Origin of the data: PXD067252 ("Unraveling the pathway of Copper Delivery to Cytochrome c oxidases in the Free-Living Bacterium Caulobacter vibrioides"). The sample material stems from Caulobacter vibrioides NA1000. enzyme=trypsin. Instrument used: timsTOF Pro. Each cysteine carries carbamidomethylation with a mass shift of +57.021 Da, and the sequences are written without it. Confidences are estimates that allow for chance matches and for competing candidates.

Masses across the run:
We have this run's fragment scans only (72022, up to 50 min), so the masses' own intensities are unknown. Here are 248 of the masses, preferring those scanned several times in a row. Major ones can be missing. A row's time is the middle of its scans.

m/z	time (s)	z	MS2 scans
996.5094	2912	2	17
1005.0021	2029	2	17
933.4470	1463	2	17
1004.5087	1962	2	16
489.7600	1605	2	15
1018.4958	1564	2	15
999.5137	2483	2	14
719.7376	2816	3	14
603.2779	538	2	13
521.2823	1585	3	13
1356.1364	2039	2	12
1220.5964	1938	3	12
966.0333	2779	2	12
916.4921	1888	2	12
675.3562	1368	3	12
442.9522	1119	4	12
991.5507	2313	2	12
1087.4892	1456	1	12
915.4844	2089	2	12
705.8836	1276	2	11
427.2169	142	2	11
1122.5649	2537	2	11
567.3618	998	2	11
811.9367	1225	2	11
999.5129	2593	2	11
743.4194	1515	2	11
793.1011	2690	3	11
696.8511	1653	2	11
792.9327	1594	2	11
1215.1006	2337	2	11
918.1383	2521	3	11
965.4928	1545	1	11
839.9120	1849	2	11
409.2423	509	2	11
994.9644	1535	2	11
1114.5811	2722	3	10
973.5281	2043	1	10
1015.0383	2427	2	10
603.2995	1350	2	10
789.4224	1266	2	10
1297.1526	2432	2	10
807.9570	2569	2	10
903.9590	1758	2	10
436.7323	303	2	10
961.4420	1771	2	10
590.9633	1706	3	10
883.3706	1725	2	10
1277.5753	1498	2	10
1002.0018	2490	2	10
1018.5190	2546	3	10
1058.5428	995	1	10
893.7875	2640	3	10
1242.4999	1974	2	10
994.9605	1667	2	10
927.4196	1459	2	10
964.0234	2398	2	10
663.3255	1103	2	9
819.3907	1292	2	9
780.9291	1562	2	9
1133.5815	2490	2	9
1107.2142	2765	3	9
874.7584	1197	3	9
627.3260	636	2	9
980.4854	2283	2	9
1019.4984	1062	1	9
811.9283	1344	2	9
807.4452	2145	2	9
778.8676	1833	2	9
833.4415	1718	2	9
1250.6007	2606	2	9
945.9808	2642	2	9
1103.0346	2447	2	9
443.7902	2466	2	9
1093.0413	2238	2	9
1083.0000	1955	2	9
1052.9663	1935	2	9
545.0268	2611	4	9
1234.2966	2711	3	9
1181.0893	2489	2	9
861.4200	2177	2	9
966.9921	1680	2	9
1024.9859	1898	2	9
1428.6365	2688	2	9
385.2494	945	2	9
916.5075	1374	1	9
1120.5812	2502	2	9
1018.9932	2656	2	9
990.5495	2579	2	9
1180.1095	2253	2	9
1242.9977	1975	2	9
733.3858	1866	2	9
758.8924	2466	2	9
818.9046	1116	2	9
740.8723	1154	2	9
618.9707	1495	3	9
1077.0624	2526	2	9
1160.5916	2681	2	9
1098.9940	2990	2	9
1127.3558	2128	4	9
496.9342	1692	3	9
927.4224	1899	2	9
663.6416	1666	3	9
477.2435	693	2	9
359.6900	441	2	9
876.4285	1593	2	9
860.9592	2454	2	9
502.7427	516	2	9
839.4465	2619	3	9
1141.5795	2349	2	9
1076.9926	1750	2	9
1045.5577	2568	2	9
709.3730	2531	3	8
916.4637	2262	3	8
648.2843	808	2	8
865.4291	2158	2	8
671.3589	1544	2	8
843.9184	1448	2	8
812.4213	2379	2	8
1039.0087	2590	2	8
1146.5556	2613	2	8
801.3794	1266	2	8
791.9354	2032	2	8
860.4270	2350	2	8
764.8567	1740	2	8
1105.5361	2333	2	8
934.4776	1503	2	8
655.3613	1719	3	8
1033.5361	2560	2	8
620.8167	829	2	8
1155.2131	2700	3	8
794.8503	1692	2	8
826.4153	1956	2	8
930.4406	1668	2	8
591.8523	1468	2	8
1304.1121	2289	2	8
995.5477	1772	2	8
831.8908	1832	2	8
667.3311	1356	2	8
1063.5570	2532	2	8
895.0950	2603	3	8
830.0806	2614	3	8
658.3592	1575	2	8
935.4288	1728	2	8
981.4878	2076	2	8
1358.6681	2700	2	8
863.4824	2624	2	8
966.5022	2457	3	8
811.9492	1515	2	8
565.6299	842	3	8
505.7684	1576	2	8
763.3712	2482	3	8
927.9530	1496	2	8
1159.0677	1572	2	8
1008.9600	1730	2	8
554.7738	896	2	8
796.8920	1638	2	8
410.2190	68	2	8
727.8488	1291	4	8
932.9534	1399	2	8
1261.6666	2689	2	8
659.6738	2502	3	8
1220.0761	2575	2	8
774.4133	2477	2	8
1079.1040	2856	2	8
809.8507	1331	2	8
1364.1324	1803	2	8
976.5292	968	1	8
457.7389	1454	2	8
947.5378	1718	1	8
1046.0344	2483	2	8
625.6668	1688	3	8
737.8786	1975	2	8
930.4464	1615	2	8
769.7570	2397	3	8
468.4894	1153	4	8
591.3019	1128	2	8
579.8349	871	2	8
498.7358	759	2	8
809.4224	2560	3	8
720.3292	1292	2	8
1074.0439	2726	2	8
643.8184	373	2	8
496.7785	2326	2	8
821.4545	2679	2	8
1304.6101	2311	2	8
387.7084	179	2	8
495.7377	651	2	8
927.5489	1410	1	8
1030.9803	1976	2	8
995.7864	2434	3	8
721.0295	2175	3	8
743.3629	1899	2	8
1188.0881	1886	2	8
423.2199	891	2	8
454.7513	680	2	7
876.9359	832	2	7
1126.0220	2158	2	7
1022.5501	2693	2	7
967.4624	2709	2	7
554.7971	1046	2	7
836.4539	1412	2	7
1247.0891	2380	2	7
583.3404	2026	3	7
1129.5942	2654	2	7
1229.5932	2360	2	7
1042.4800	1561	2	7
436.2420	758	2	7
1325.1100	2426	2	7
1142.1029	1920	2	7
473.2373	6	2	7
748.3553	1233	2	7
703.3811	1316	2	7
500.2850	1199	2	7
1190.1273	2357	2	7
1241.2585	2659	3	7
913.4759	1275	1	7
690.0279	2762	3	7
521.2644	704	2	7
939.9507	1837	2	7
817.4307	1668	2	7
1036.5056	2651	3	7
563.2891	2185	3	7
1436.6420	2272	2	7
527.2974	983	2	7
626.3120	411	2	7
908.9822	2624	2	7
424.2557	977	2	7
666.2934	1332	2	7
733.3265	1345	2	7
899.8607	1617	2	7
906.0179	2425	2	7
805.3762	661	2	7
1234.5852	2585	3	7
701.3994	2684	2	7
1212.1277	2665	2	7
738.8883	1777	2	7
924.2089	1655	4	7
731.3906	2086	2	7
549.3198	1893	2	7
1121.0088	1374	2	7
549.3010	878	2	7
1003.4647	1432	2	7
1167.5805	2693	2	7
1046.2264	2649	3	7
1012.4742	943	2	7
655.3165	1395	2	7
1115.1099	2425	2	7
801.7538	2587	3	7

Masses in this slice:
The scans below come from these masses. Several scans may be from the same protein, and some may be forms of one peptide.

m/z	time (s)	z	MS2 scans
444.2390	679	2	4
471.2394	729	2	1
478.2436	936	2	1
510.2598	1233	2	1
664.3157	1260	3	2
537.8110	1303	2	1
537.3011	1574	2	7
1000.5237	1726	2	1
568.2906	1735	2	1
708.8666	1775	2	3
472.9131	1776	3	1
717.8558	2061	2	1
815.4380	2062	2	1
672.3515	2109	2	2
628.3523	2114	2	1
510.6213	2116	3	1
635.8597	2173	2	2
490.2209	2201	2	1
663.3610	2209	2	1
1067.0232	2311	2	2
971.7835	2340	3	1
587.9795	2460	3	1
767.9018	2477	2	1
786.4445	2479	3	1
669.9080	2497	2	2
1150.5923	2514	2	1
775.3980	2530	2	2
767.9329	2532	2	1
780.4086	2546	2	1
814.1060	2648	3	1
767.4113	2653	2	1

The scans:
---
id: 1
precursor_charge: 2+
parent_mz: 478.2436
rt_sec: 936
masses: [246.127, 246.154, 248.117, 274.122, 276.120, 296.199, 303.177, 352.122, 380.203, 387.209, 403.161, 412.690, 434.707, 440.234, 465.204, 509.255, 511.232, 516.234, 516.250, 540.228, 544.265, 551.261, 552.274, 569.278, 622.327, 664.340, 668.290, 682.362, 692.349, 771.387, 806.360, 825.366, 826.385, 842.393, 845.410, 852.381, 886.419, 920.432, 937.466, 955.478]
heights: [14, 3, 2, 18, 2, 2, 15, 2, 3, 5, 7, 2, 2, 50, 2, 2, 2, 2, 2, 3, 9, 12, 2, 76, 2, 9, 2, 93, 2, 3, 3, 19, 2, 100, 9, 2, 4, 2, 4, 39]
Candidates: {"ICIEHGAR": 0.99}
Fragment assignments: 246.154 is y2 +AR, 303.177 is y3 +G, 440.234 is y4 +H, 569.278 is y5 +E, 682.362 is y6 +I, 842.393 is y7 +C, 274.122 is b2 +IC, 387.209 is b3 +I, 516.250 is b4 +E, 825.366 is y7-NH3, 246.127 is a2, 955.478 is precursor, 403.161 is int(CIE)

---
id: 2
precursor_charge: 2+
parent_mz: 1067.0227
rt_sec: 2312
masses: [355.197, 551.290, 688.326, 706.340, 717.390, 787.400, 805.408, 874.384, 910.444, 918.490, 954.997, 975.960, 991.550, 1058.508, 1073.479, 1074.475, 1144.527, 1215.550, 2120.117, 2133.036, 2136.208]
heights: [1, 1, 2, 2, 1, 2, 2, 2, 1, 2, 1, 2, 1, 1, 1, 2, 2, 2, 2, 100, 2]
Candidates: {"AIETGSFVLAAAQGGFHEDGR": 0.90}
Fragment assignments: 874.384 is y8, 1073.479 is y10 +AQ, 1144.527 is y11 +A, 1215.550 is y12 +A, 910.444 is y18^2, 706.340 is b7, 805.408 is b8 +V, 918.490 is b9 +L, 688.326 is b7-H2O, 787.400 is b8-H2O, 1058.508 is precursor-NH3^2, 2133.036 is precursor

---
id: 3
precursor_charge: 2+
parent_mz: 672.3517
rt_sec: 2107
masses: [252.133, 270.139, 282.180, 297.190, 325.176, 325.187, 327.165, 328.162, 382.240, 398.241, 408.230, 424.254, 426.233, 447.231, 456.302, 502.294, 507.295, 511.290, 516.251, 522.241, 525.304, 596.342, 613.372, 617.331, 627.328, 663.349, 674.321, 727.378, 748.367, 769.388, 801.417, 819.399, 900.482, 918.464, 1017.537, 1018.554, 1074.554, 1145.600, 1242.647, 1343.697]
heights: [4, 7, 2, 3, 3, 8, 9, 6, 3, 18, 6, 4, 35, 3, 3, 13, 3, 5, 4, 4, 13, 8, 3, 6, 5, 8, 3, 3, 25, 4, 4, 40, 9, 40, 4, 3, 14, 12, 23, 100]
Candidates: {"TPAGVVAMDVVER": 0.99}
Fragment assignments: 502.294 is y4, 617.331 is y5 +D, 748.367 is y6 +M, 819.399 is y7 +A, 918.464 is y8 +V, 1017.537 is y9 +V, 1074.554 is y10 +G, 1145.600 is y11 +A, 1242.647 is y12 +P, 327.165 is b4, 426.233 is b5 +V, 525.304 is b6 +V, 596.342 is b7 +A, 727.378 is b8 +M, 252.133 is b3-H2O, 408.230 is b5-H2O, 507.295 is b6-H2O, 398.241 is a5, 663.349 is precursor-H2O^2, 1343.697 is precursor, 325.187 is int(PAGV), 424.254 is int(PAGVV)

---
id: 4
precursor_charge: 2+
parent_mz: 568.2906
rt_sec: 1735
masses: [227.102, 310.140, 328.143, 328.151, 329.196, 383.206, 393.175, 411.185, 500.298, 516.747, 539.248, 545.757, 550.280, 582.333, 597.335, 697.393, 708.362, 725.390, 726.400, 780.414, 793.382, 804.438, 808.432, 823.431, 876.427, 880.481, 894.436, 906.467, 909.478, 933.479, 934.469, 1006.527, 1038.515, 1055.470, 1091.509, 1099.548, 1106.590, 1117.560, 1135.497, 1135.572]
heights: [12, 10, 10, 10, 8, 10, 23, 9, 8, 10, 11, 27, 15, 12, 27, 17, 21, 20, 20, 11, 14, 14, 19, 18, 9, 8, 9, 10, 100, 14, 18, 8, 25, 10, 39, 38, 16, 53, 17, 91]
Candidates: none found

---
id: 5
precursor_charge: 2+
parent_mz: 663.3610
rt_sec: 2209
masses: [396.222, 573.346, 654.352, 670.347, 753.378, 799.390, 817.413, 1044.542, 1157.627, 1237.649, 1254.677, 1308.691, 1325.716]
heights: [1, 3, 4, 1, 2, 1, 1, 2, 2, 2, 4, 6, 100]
Candidates: {"APIIAMSADALPR": 0.90}
Fragment assignments: 1044.542 is y10, 1157.627 is y11 +I, 1254.677 is y12 +P, 1237.649 is y12-NH3, 654.352 is precursor-H2O^2, 1325.716 is precursor

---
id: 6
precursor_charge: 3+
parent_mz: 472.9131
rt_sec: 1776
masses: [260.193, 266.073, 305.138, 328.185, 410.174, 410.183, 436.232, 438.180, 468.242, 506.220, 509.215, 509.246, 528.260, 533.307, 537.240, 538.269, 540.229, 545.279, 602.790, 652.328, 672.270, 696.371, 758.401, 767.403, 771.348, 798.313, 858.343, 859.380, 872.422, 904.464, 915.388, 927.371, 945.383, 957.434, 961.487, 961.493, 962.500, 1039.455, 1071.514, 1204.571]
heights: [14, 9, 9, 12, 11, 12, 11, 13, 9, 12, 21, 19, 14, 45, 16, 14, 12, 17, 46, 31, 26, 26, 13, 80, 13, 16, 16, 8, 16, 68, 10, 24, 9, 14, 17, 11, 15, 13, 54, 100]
Candidates: {"IVDQGHAYWSIK": 0.99}
Fragment assignments: 260.193 is y2 +IK, 533.307 is y4 +WS, 696.371 is y5 +Y, 767.403 is y6 +A, 904.464 is y7 +H, 961.487 is y8 +G, 545.279 is y9^2 +Q, 1204.571 is y10 +D, 602.790 is y10^2, 652.328 is y11^2 +V, 328.185 is b3 +IVD

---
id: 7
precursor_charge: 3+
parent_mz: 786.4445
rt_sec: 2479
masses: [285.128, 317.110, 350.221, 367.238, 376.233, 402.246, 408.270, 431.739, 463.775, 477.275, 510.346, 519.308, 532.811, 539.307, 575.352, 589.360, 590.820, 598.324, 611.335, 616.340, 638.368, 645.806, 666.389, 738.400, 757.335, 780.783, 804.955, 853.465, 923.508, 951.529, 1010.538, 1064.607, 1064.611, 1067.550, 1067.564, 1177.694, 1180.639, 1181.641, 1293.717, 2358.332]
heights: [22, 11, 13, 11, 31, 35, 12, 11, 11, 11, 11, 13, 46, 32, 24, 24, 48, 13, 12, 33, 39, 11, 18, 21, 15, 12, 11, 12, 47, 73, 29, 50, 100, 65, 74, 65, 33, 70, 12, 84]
Candidates: {"LAPLRDEGVLIIGSGDIVHNLR": 0.99}
Fragment assignments: 402.246 is y3 +NLR, 539.307 is y4 +H, 638.368 is y5 +V, 376.233 is y6^2 +I, 923.508 is y8 +GD, 1010.538 is y9 +S, 1067.564 is y10 +G, 1180.639 is y11 +I, 590.820 is y11^2, 1293.717 is y12 +I, 666.389 is b6, 951.529 is b9 +EGV, 1064.611 is b10 +L, 532.811 is b10^2, 1177.694 is b11 +I, 589.360 is b11^2, 780.783 is precursor-NH3^3, 317.110 is int(GSGD), 350.221 is int(IVH)

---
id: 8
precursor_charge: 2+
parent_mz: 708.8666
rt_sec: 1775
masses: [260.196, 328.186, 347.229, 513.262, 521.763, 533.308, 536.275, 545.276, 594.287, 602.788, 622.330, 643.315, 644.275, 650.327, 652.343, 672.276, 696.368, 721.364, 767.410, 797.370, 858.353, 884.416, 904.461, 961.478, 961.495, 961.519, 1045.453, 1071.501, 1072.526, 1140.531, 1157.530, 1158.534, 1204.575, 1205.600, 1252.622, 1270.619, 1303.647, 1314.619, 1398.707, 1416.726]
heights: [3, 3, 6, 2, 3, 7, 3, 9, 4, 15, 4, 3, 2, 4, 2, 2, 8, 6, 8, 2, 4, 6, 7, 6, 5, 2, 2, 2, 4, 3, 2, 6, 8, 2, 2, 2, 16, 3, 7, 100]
The same neutral mass as scan 6, in a different charge state and at about the same time. Recurring here: that scan's y4, y5, y6, y7, y8, y9^2, y10 and y10^2.
Candidates: {"IVDQGHAYWSIK": 0.99}
Fragment assignments: 260.196 is y2 +IK, 347.229 is y3 +S, 533.308 is y4 +W, 696.368 is y5 +Y, 767.410 is y6 +A, 904.461 is y7 +H, 961.495 is y8 +G, 545.276 is y9^2 +Q, 1204.575 is y10 +D, 602.788 is y10^2, 1303.647 is y11 +V, 328.186 is b3 +IVD, 513.262 is b5 +QG, 650.327 is b6 +H, 721.364 is b7 +A, 884.416 is b8 +Y, 1157.530 is b10 +WS, 1270.619 is b11 +I, 1072.526 is y9-NH3, 536.275 is y9-H2O^2, 594.287 is y10-NH3^2, 643.315 is y11-H2O^2, 1140.531 is b10-NH3, 1252.622 is b11-H2O, 622.330 is a6, 1416.726 is precursor

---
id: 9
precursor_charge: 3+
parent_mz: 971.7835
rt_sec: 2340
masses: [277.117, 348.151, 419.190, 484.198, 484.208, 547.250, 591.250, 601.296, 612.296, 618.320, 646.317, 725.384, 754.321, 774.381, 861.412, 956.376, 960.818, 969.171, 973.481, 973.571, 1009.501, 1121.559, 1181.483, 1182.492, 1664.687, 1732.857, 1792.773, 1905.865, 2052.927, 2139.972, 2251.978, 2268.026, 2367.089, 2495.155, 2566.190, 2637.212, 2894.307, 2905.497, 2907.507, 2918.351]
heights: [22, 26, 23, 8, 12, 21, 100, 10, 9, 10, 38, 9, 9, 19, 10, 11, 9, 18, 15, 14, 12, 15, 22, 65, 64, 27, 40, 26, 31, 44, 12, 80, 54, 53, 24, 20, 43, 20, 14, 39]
Candidates: {"FEAAQVQSFLKPGEAEPQSDADFMDR": 0.99}
Fragment assignments: 754.321 is y6, 956.376 is y8 +SD, 1181.483 is y10 +PQ, 591.250 is y10^2, 1664.687 is y15, 1792.773 is y16 +K, 1905.865 is y17 +L, 2052.927 is y18 +F, 2139.972 is y19 +S, 2268.026 is y20 +Q, 2367.089 is y21 +V, 2495.155 is y22 +Q, 2566.190 is y23 +A, 2637.212 is y24 +A, 277.117 is b2 +FE, 348.151 is b3 +A, 419.190 is b4 +A, 547.250 is b5 +Q, 646.317 is b6 +V, 774.381 is b7 +Q, 861.412 is b8 +S, 1121.559 is b10 +FL, 1732.857 is b16, 618.320 is a6

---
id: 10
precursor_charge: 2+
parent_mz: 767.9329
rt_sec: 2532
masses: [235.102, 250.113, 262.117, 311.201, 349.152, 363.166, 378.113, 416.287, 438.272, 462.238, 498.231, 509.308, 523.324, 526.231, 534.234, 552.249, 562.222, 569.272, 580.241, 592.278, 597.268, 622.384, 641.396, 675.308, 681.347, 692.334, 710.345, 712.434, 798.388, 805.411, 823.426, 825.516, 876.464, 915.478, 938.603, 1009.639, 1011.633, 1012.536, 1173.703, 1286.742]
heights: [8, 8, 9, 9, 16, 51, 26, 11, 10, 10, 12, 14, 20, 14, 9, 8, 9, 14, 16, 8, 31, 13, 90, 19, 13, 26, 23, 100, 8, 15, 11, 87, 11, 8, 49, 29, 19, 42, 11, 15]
Candidates: {"TFNYALLAPQIVGK": 0.99}
Fragment assignments: 416.287 is y4, 641.396 is y6 +PQ, 712.434 is y7 +A, 825.516 is y8 +L, 938.603 is y9 +L, 1009.639 is y10 +A, 1286.742 is y12 +NY, 363.166 is b3 +TFN, 526.231 is b4 +Y, 597.268 is b5 +A, 710.345 is b6 +L, 823.426 is b7 +L, 580.241 is b5-NH3, 692.334 is b6-H2O, 876.464 is b8-H2O, 498.231 is a4, 569.272 is a5, 262.117 is int(FN), 349.152 is int(NYA), 438.272 is int(PQIV)

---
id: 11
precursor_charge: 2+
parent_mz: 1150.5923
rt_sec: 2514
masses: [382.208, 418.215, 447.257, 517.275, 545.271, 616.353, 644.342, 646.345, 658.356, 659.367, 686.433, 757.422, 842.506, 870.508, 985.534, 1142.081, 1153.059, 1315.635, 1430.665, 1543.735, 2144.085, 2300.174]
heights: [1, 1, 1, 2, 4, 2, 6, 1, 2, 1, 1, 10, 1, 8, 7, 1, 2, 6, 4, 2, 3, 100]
Candidates: {"VGPGAYVLIDPSAETLNGEELR": 0.90}
Fragment assignments: 1315.635 is y12, 1430.665 is y13 +D, 2144.085 is y20, 382.208 is b5, 545.271 is b6 +Y, 644.342 is b7 +V, 757.422 is b8 +L, 870.508 is b9 +I, 985.534 is b10 +D, 517.275 is a6, 1142.081 is precursor-NH3^2, 2300.174 is precursor, 447.257 is int(AYVL)

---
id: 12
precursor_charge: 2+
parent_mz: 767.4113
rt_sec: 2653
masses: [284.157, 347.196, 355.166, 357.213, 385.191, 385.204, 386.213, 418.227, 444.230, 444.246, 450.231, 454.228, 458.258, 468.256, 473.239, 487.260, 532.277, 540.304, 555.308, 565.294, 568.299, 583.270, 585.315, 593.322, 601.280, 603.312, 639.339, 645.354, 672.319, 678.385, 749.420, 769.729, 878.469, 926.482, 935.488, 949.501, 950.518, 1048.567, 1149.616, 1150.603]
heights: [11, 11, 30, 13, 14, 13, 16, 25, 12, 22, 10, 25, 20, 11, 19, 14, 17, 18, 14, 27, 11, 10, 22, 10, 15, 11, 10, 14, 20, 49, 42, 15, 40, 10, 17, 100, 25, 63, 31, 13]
Candidates: {"LAAETVAEALFAAEK": 0.99}
Fragment assignments: 347.196 is y3 +AEK, 418.227 is y4 +A, 565.294 is y5 +F, 678.385 is y6 +L, 749.420 is y7 +A, 878.469 is y8 +E, 949.501 is y9 +A, 1048.567 is y10 +V, 1149.616 is y11 +T, 385.204 is b4, 585.315 is b6 +TV, 357.213 is a4

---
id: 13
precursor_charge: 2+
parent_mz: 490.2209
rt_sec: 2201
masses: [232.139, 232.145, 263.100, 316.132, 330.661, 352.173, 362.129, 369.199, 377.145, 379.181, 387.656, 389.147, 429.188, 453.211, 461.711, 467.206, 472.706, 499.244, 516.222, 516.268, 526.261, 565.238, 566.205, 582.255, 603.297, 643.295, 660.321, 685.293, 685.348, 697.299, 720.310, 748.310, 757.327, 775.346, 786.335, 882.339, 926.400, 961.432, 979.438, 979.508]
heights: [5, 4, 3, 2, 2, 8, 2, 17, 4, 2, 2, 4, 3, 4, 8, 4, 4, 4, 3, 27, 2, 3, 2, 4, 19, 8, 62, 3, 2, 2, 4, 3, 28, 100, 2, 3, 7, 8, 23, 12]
Candidates: {"FGDGPMEAR": 0.85}
Fragment assignments: 603.297 is y5, 660.321 is y6 +G, 330.661 is y6^2, 775.346 is y7 +D, 377.145 is b4, 643.295 is y6-NH3, 757.327 is y7-H2O, 979.438 is precursor

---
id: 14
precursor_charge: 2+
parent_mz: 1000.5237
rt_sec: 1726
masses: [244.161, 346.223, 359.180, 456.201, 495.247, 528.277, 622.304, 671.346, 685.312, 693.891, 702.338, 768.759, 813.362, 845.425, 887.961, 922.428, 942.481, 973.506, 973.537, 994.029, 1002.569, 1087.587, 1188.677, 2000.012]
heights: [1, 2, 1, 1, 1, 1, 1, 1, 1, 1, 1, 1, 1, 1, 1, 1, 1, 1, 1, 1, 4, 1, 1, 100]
Candidates: {"VQAEADAQTIKDAAAATTPK": 0.90}
Fragment assignments: 845.425 is y9, 973.537 is y10 +K, 693.891 is y14^2, 685.312 is b7, 813.362 is b8 +Q, 671.346 is b13^2, 942.481 is y19-NH3^2

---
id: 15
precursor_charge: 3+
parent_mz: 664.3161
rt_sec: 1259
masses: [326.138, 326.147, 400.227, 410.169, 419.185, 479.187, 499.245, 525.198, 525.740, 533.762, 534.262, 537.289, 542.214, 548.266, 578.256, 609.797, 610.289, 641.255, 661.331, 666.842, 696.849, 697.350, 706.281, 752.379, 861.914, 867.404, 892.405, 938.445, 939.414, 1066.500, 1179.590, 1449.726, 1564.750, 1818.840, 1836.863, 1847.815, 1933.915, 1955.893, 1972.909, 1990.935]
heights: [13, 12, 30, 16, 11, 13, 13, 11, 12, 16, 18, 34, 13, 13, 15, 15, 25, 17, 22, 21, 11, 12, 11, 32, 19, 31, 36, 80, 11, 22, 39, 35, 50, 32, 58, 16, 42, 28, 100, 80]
Candidates: {"GPNGTDGAAALQADSQHGPAR": 0.99}
Fragment assignments: 400.227 is y4, 537.289 is y5 +H, 752.379 is y7 +SQ, 867.404 is y8 +D, 938.445 is y9 +A, 1066.500 is y10 +Q, 533.762 is y10^2, 1179.590 is y11 +L, 661.331 is y13^2 +AA, 696.849 is y14^2 +A, 1449.726 is y15 +G, 1564.750 is y16 +D, 861.914 is y18^2 +GT, 1836.863 is y19 +N, 1933.915 is y20 +P, 326.147 is b4, 542.214 is b6 +TD, 1818.840 is y19-H2O, 410.169 is b5-NH3, 525.198 is b6-NH3, 1990.935 is precursor, 534.262 is y10^2 isotope, 697.350 is y14^2 isotope

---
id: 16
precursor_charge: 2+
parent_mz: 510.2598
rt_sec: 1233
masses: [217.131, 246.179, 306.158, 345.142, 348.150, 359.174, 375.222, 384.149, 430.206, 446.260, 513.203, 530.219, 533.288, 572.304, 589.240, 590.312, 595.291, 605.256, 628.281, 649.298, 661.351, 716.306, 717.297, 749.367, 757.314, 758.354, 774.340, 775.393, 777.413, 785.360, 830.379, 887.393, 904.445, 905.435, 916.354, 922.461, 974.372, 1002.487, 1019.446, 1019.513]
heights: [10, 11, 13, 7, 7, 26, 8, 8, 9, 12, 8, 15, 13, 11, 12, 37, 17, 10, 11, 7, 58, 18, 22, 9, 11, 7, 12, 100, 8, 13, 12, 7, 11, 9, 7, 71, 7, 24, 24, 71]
Candidates: {"PFNAGSAEVK": 0.99}
Fragment assignments: 246.179 is y2 +VK, 375.222 is y3 +E, 446.260 is y4 +A, 533.288 is y5 +S, 590.312 is y6 +G, 661.351 is y7 +A, 775.393 is y8 +N, 922.461 is y9 +F, 359.174 is b3 +PFN, 430.206 is b4 +A, 774.340 is b8, 572.304 is y6-H2O, 904.445 is y9-H2O, 905.435 is y9-NH3, 757.314 is b8-NH3, 217.131 is a2, 1019.513 is precursor, 345.142 is int(GSAE)

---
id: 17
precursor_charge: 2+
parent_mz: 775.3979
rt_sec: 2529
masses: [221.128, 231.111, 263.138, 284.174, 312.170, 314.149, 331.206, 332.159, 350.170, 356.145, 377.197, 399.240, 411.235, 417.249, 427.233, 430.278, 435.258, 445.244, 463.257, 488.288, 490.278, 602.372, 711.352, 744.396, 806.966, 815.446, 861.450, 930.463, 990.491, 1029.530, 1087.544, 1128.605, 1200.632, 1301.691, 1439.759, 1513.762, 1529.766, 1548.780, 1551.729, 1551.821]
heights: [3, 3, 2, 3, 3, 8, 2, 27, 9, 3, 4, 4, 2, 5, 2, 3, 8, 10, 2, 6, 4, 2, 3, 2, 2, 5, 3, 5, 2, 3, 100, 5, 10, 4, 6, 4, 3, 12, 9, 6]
Candidates: {"FTTLPEEELLAMR": 0.99}
Fragment assignments: 377.197 is y3 +AMR, 490.278 is y4 +L, 861.450 is y7 +EEL, 990.491 is y8 +E, 1087.544 is y9 +P, 1200.632 is y10 +L, 1301.691 is y11 +T, 350.170 is b3 +FTT, 463.257 is b4 +L, 231.111 is b2-H2O, 332.159 is b3-H2O, 445.244 is b4-H2O, 221.128 is a2, 435.258 is a4, 356.145 is int(PEE), 711.352 is int(PEEELL)

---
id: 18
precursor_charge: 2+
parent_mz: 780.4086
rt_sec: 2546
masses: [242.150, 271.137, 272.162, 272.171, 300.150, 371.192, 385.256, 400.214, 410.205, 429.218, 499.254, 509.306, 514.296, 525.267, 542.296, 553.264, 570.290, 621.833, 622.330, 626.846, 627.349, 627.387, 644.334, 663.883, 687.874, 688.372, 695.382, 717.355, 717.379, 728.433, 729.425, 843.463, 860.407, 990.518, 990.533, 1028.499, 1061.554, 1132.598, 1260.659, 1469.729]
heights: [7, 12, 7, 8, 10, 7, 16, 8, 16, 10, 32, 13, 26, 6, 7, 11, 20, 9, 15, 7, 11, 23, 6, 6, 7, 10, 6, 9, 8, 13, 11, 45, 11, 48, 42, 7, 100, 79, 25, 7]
Candidates: {"ADLQAAFDTIELPR": 0.99}
Fragment assignments: 272.171 is y2 +PR, 385.256 is y3 +L, 514.296 is y4 +E, 627.387 is y5 +I, 728.433 is y6 +T, 843.463 is y7 +D, 990.518 is y8 +F, 1061.554 is y9 +A, 1132.598 is y10 +A, 1260.659 is y11 +Q, 300.150 is b3 +ADL, 499.254 is b5 +QA, 570.290 is b6 +A, 717.355 is b7 +F, 621.833 is y11-H2O^2, 622.330 is y11-NH3^2, 410.205 is b4-H2O, 553.264 is b6-NH3, 1028.499 is b10-H2O, 272.162 is a3, 542.296 is a6, 242.150 is int(LQ)

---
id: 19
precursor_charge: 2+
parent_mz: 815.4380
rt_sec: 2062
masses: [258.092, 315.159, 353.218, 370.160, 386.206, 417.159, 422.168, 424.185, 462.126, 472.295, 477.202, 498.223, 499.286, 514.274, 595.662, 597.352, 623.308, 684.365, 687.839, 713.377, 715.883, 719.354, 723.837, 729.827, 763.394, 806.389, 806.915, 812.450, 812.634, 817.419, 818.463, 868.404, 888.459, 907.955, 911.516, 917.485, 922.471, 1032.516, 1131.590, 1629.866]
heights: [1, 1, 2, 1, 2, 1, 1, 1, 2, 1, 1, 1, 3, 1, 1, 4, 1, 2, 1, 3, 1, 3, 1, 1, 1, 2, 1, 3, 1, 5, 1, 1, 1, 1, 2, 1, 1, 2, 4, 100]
Candidates: {"KADAIVDVVTAEDVGK": 0.90}
Fragment assignments: 719.354 is y7, 917.485 is y9 +VV, 1032.516 is y10 +D, 1131.590 is y11 +V, 715.883 is y14^2 +DAI, 386.206 is b4, 499.286 is b5 +I, 713.377 is b7 +VD, 812.450 is b8 +V, 911.516 is b9 +V, 806.915 is precursor-NH3^2, 1629.866 is precursor

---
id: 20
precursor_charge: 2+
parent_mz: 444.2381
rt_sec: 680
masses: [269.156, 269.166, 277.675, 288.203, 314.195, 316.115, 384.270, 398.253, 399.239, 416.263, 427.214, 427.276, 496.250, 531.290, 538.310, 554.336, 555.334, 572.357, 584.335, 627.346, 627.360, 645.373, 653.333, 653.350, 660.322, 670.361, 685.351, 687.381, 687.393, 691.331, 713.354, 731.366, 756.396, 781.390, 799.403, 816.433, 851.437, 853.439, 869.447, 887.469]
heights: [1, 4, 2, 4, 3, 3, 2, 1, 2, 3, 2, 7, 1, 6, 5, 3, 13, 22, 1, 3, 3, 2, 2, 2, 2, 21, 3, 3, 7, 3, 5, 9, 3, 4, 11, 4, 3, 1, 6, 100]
Candidates: {"AEDQLRR": 0.85}
Fragment assignments: 572.357 is y4, 687.393 is y5 +D, 816.433 is y6 +E, 316.115 is b3 +AED, 713.354 is b6 +QLR, 314.195 is y2-NH3, 427.276 is y3-NH3, 555.334 is y4-NH3, 670.361 is y5-NH3, 799.403 is y6-NH3, 887.469 is precursor, 398.253 is int(QLR)

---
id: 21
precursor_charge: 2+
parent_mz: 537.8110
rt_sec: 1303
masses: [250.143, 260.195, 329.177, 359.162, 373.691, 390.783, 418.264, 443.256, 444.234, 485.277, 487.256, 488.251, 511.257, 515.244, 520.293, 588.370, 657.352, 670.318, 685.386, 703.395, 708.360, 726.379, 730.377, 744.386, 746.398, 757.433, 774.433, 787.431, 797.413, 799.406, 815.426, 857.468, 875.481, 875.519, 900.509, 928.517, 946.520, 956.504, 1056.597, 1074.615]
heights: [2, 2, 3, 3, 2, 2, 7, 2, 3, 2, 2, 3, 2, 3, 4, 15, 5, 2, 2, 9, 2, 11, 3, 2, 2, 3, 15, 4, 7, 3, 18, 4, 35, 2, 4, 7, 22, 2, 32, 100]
Candidates: {"KATADGLSALK": 0.99}
Fragment assignments: 260.195 is y2 +LK, 418.264 is y4 +SA, 588.370 is y6 +GL, 703.395 is y7 +D, 774.433 is y8 +A, 875.481 is y9 +T, 946.520 is y10 +A, 487.256 is b5, 657.352 is b7 +GL, 329.177 is b7^2, 744.386 is b8 +S, 815.426 is b9 +A, 928.517 is b10 +L, 685.386 is y7-H2O, 857.468 is y9-H2O, 726.379 is b8-H2O, 797.413 is b9-H2O, 787.431 is a9, 900.509 is a10, 1074.615 is precursor

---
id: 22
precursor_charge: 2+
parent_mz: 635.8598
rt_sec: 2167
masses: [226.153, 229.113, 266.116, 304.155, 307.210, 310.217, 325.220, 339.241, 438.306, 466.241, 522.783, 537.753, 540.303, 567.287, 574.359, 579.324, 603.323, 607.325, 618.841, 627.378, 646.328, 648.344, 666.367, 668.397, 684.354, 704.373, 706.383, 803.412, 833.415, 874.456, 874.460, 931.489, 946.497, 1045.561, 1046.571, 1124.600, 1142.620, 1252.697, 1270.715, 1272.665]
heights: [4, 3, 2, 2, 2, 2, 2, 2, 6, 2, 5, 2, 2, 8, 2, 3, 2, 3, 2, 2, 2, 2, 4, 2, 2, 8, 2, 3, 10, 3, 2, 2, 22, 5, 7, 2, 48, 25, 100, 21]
Candidates: {"KPVLETWLER": 0.99}
Fragment assignments: 603.323 is y4, 704.373 is y5 +T, 833.415 is y6 +E, 946.497 is y7 +L, 1045.561 is y8 +V, 1142.620 is y9 +P, 226.153 is b2 +KP, 325.220 is b3 +V, 438.306 is b4 +L, 668.397 is b6 +ET, 1124.600 is y9-H2O, 307.210 is b3-H2O, 1270.715 is precursor, 540.303 is int(PVLET)

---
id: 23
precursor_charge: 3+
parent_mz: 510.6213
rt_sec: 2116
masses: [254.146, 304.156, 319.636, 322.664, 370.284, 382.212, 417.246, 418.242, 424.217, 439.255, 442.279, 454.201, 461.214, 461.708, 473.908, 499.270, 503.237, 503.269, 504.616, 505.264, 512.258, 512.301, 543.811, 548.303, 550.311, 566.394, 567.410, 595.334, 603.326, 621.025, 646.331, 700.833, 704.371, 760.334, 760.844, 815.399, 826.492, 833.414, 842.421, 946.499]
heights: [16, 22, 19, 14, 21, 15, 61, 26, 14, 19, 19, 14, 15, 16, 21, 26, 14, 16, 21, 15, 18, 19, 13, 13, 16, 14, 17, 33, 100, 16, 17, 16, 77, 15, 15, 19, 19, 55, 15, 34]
Relative to scan 22, the neutral mass is about 259.14 Da heavier. Recurring here: that scan's y4, y5, y6 and y7.
Candidates: {"MKKPVLETWLER": 0.99}
Fragment assignments: 417.246 is y3 +LER, 603.326 is y4 +W, 704.371 is y5 +T, 833.414 is y6 +E, 946.499 is y7 +L, 826.492 is b7, 815.399 is y6-H2O, 548.303 is b9-H2O^2, 504.616 is precursor-H2O^3, 439.255 is int(PVLE)

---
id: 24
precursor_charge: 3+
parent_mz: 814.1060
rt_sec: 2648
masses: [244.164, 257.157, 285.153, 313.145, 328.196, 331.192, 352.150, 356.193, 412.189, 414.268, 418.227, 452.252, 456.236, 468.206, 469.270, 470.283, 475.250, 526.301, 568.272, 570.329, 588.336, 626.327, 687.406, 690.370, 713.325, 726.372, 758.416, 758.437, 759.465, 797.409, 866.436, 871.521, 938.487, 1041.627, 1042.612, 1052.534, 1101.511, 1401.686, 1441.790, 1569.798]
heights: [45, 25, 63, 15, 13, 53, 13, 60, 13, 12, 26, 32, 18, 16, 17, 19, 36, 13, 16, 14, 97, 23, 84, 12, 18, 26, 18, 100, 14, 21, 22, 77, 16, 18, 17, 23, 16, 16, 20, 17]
Candidates: {"GNLAIEGAATTAGGGGTGLLAVLGSSPK": 0.99}
Fragment assignments: 244.164 is y2 +PK, 331.192 is y3 +S, 418.227 is y4 +S, 475.250 is y5 +G, 588.336 is y6 +L, 687.406 is y7 +V, 758.437 is y8 +A, 871.521 is y9 +L, 1041.627 is y11 +GL, 1441.790 is y17, 285.153 is b3 +GNL, 356.193 is b4 +A, 469.270 is b5 +I, 726.372 is b8 +EGA, 797.409 is b9 +A, 1569.798 is b19, 570.329 is y6-H2O, 452.252 is b5-NH3, 1052.534 is b12-H2O, 257.157 is a3, 328.196 is a4

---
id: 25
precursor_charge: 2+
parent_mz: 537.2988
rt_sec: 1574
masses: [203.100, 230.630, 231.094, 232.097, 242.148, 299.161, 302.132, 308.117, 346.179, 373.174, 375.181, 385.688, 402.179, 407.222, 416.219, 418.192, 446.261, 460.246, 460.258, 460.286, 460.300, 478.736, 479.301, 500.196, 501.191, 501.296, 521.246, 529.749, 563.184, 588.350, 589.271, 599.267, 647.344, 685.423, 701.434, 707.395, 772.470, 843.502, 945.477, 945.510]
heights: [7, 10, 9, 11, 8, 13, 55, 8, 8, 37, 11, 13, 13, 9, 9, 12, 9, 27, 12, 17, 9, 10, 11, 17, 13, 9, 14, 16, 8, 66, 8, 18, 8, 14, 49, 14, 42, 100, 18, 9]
Candidates: {"TEAAIQATLR": 0.99}
Fragment assignments: 460.286 is y4, 588.350 is y5 +Q, 701.434 is y6 +I, 772.470 is y7 +A, 843.502 is y8 +A, 231.094 is b2 +TE, 302.132 is b3 +A, 373.174 is b4 +A, 203.100 is a2, 242.148 is int(IQ)

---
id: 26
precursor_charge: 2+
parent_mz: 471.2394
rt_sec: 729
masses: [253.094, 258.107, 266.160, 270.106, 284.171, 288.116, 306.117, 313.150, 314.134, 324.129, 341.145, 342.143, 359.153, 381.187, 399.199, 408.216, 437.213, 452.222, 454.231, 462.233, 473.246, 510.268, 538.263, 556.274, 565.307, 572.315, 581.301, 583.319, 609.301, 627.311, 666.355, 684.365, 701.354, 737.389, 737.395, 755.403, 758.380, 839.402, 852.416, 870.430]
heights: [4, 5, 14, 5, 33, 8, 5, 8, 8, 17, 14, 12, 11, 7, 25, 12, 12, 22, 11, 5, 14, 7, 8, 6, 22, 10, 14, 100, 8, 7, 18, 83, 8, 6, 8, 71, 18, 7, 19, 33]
Candidates: {"ADATIADHK": 0.99}
Fragment assignments: 284.171 is y2 +HK, 399.199 is y3 +D, 583.319 is y5 +IA, 684.365 is y6 +T, 755.403 is y7 +A, 870.430 is y8 +D, 258.107 is b3 +ADA, 359.153 is b4 +T, 266.160 is y2-H2O, 381.187 is y3-H2O, 452.222 is y4-H2O, 565.307 is y5-H2O, 666.355 is y6-H2O, 737.395 is y7-H2O, 852.416 is y8-H2O, 341.145 is b4-H2O, 454.231 is b5-H2O, 462.233 is precursor-H2O^2, 253.094 is int(DH), 324.129 is int(ADH), 437.213 is int(IADH)

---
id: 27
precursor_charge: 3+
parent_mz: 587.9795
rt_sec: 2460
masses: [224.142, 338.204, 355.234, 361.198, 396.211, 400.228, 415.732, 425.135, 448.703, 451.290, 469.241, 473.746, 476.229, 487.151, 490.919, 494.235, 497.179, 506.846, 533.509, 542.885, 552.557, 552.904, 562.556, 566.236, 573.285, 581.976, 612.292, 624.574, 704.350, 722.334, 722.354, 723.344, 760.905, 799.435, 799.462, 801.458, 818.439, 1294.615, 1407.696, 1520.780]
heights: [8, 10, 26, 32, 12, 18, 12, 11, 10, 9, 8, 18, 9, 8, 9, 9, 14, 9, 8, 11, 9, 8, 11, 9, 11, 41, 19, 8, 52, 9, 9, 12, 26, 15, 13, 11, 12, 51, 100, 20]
Candidates: {"QLILAGDHDPLIDWR": 0.99}
Fragment assignments: 361.198 is y2 +WR, 476.229 is y3 +D, 799.435 is y6 +PLI, 400.228 is y6^2, 612.292 is y10^2, 1294.615 is y11 +A, 1407.696 is y12 +L, 704.350 is y12^2, 1520.780 is y13 +I, 760.905 is y13^2, 355.234 is b3 +QLI, 224.142 is b2-H2O, 338.204 is b3-NH3, 451.290 is b4-NH3, 415.732 is b8-H2O^2, 581.976 is precursor-H2O^3

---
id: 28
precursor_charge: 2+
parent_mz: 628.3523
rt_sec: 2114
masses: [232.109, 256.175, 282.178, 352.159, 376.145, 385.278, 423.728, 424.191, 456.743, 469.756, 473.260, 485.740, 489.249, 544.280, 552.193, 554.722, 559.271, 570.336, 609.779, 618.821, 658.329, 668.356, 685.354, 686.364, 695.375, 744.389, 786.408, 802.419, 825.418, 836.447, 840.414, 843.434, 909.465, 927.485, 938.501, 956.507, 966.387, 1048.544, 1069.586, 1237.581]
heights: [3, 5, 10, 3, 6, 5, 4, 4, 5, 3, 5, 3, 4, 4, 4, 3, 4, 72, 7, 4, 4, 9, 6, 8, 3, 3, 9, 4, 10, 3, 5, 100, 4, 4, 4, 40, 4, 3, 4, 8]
Candidates: {"VSILGTDPALNR": 0.99}
Fragment assignments: 570.336 is y5, 685.354 is y6 +D, 786.408 is y7 +T, 843.434 is y8 +G, 956.507 is y9 +L, 1069.586 is y10 +I, 686.364 is b7, 825.418 is y8-H2O, 938.501 is y9-H2O, 469.756 is y9-H2O^2, 282.178 is b3-H2O, 668.356 is b7-H2O, 836.447 is b9-H2O

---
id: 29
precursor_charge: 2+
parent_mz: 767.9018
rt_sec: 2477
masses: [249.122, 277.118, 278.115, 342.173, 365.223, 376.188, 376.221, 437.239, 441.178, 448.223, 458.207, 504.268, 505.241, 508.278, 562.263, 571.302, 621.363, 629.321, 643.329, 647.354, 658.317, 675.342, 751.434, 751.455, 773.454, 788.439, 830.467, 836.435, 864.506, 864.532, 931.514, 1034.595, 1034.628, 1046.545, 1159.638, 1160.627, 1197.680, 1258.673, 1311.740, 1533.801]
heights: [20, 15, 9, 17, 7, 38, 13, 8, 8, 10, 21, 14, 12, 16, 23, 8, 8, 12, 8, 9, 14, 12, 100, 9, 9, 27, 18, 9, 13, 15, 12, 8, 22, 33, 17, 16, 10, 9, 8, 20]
Candidates: {"FEVLDTGVGIELDK": 0.99}
Fragment assignments: 504.268 is y4, 773.454 is y7 +VGI, 830.467 is y8 +G, 931.514 is y9 +T, 1046.545 is y10 +D, 1159.638 is y11 +L, 1258.673 is y12 +V, 277.118 is b2 +FE, 376.188 is b3 +V, 571.302 is y11-H2O^2, 249.122 is a2

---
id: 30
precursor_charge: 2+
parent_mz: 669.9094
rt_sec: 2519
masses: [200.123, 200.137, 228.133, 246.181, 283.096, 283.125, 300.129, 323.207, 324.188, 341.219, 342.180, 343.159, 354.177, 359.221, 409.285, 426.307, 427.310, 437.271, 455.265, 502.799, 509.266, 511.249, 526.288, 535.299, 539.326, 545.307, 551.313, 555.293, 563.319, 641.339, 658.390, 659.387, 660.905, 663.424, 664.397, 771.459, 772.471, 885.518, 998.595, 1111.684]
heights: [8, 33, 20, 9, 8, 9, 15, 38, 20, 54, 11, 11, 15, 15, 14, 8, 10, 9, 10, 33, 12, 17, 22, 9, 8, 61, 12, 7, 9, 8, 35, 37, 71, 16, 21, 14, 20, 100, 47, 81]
Candidates: {"QVLINLLNNAVK": 0.99}
Fragment assignments: 246.181 is y2 +VK, 545.307 is y5 +NNA, 658.390 is y6 +L, 771.459 is y7 +L, 885.518 is y8 +N, 998.595 is y9 +I, 1111.684 is y10 +L, 228.133 is b2 +QV, 341.219 is b3 +L, 323.207 is b3-H2O, 324.188 is b3-NH3, 437.271 is b4-NH3, 551.313 is b5-NH3, 663.424 is b6-H2O, 664.397 is b6-NH3, 200.137 is a2, 660.905 is precursor-H2O^2, 300.129 is int(NNA), 342.180 is int(LNN), 455.265 is int(NLLN)

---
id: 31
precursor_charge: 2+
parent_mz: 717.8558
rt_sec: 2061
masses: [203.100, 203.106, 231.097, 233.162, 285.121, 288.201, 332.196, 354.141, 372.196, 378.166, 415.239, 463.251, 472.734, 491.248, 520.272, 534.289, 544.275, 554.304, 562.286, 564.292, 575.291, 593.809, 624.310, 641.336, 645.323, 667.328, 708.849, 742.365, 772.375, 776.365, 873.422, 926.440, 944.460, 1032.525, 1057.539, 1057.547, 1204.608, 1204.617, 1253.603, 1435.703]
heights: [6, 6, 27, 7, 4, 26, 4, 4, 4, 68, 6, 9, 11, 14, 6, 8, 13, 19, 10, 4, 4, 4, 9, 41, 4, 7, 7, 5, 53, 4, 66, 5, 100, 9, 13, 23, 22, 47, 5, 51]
Candidates: {"TEFLATMSHEIR": 0.99}
Fragment assignments: 288.201 is y2 +IR, 554.304 is y4 +HE, 641.336 is y5 +S, 772.375 is y6 +M, 873.422 is y7 +T, 944.460 is y8 +A, 472.734 is y8^2, 1057.547 is y9 +L, 1204.617 is y10 +F, 667.328 is y11^2 +E, 231.097 is b2 +TE, 378.166 is b3 +F, 491.248 is b4 +L, 562.286 is b5 +A, 624.310 is y5-NH3, 520.272 is y9-H2O^2, 593.809 is y10-H2O^2, 544.275 is b5-H2O, 645.323 is b6-H2O, 776.365 is b7-H2O, 463.251 is a4, 534.289 is a5, 708.849 is precursor-H2O^2, 332.196 is int(FLA), 354.141 is int(SHE)

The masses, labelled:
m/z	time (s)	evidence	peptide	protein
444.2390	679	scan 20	AEDQLRR	nagA
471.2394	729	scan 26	ADATIADHK	Phosphoglycerate mutase (A0A0H3C9Z2)
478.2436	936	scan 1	ICIEHGAR	Uncharacterized protein (A0A0H3C6F9)
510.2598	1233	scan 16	PFNAGSAEVK	nagA
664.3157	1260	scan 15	GPNGTDGAAALQADSQHGPAR	Translocation and assembly module TamB C-terminal domain-containing protein (A0A0H3C8I6)
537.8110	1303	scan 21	KATADGLSALK	Translocation and assembly module TamB C-terminal domain-containing protein (A0A0H3C8I6)
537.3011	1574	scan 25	TEAAIQATLR	Fe-S cluster assembly ABC-type transport system, permease and ATPase components (A0A0H3C7S0)
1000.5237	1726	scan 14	VQAEADAQTIKDAAAATTPK	Beta-lactamase family protein (A0A0H3CE61)
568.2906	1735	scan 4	no label	-
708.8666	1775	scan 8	IVDQGHAYWSIK	Phosphoglycerate mutase (A0A0H3C9Z2)
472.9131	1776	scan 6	IVDQGHAYWSIK	Phosphoglycerate mutase (A0A0H3C9Z2)
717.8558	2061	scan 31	TEFLATMSHEIR	histidine kinase (A0A0H3CBC1)
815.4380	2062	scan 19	KADAIVDVVTAEDVGK	nagA
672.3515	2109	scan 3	TPAGVVAMDVVER	Translocation and assembly module TamB C-terminal domain-containing protein (A0A0H3C8I6)
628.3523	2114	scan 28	VSILGTDPALNR	nagA
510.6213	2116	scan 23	MKKPVLETWLER	UPF0114 protein CCNA_01088 (A0A0H3C751)
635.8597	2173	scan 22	KPVLETWLER	UPF0114 protein CCNA_01088 (A0A0H3C751)
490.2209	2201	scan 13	FGDGPMEAR	Translocation and assembly module TamB C-terminal domain-containing protein (A0A0H3C8I6) (or a close relative)
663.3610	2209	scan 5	APIIAMSADALPR	histidine kinase (A0A0H3CBC1)
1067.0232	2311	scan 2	AIETGSFVLAAAQGGFHEDGR	Carbon-nitrogen hydrolase family protein (A0A0H3C805)
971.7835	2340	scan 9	FEAAQVQSFLKPGEAEPQSDADFMDR	Uncharacterized protein (A0A0H3C6F9)
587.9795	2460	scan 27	QLILAGDHDPLIDWR	Dioxygenase (A0A0H3CAM4)
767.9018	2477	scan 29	FEVLDTGVGIELDK	histidine kinase (A0A0H3CBC1)
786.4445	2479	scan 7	LAPLRDEGVLIIGSGDIVHNLR	Dioxygenase (A0A0H3CAM4)
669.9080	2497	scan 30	QVLINLLNNAVK	histidine kinase (A0A0H3CBC1)
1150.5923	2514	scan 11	VGPGAYVLIDPSAETLNGEELR	Uncharacterized protein (A0A0H3C6F9)
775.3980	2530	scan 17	FTTLPEEELLAMR	Uncharacterized protein (A0A0H3C6F9)
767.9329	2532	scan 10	TFNYALLAPQIVGK	nagA
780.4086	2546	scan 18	ADLQAAFDTIELPR	Translocation and assembly module TamB C-terminal domain-containing protein (A0A0H3C8I6)
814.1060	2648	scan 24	GNLAIEGAATTAGGGGTGLLAVLGSSPK	Translocation and assembly module TamB C-terminal domain-containing protein (A0A0H3C8I6)
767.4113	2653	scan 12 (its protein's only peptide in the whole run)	LAAETVAEALFAAEK	Uncharacterized protein (A0A0H3C7W1) (rests on one peptide)

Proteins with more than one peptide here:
- Scans 1, 9, 11 and 17: 4 peptides of Uncharacterized protein (CCNA_00728, A0A0H3C6F9). These scans cover residues 9-16, 49-70, 104-116 and 175-200 of its 387 residues.
- Scans 3, 13, 15, 18, 21 and 24: 6 peptides of Translocation and assembly module TamB C-terminal domain-containing protein (CCNA_01676, A0A0H3C8I6). These scans cover residues 298-308, 402-429, 607-620, 635-655, 814-822 and 1112-1124 of its 1373 residues. 1 of the peptides could also come from a close relative.
- Scans 5, 29, 30 and 31: 4 peptides of histidine kinase (CCNA_02715, A0A0H3CBC1). These scans cover residues 321-332, 439-450, 474-487 and 640-652 of its 693 residues.
- Scans 6, 8 and 26: 2 peptides of Phosphoglycerate mutase (CCNA_02152, A0A0H3C9Z2). These scans cover residues 17-25 and 203-214 of its 219 residues.
- Scans 7 and 27: 2 peptides of Dioxygenase (CCNA_03053, A0A0H3CAM4). These scans cover residues 148-169 and 191-205 of its 256 residues.
- Scans 10, 16, 19, 20 and 28: 5 peptides of N-acetyl-glucosamine/N-acetyl-chitin oligosaccharide outer membrane transporter nagA (nagA, A0A0H3C6W8). These scans cover residues 54-69, 97-108, 130-143, 219-225 and 744-753 of its 889 residues.
- Scans 22 and 23: 2 peptides of UPF0114 protein CCNA_01088 (CCNA_01088, A0A0H3C751). These scans cover residues 1-12 of its 175 residues.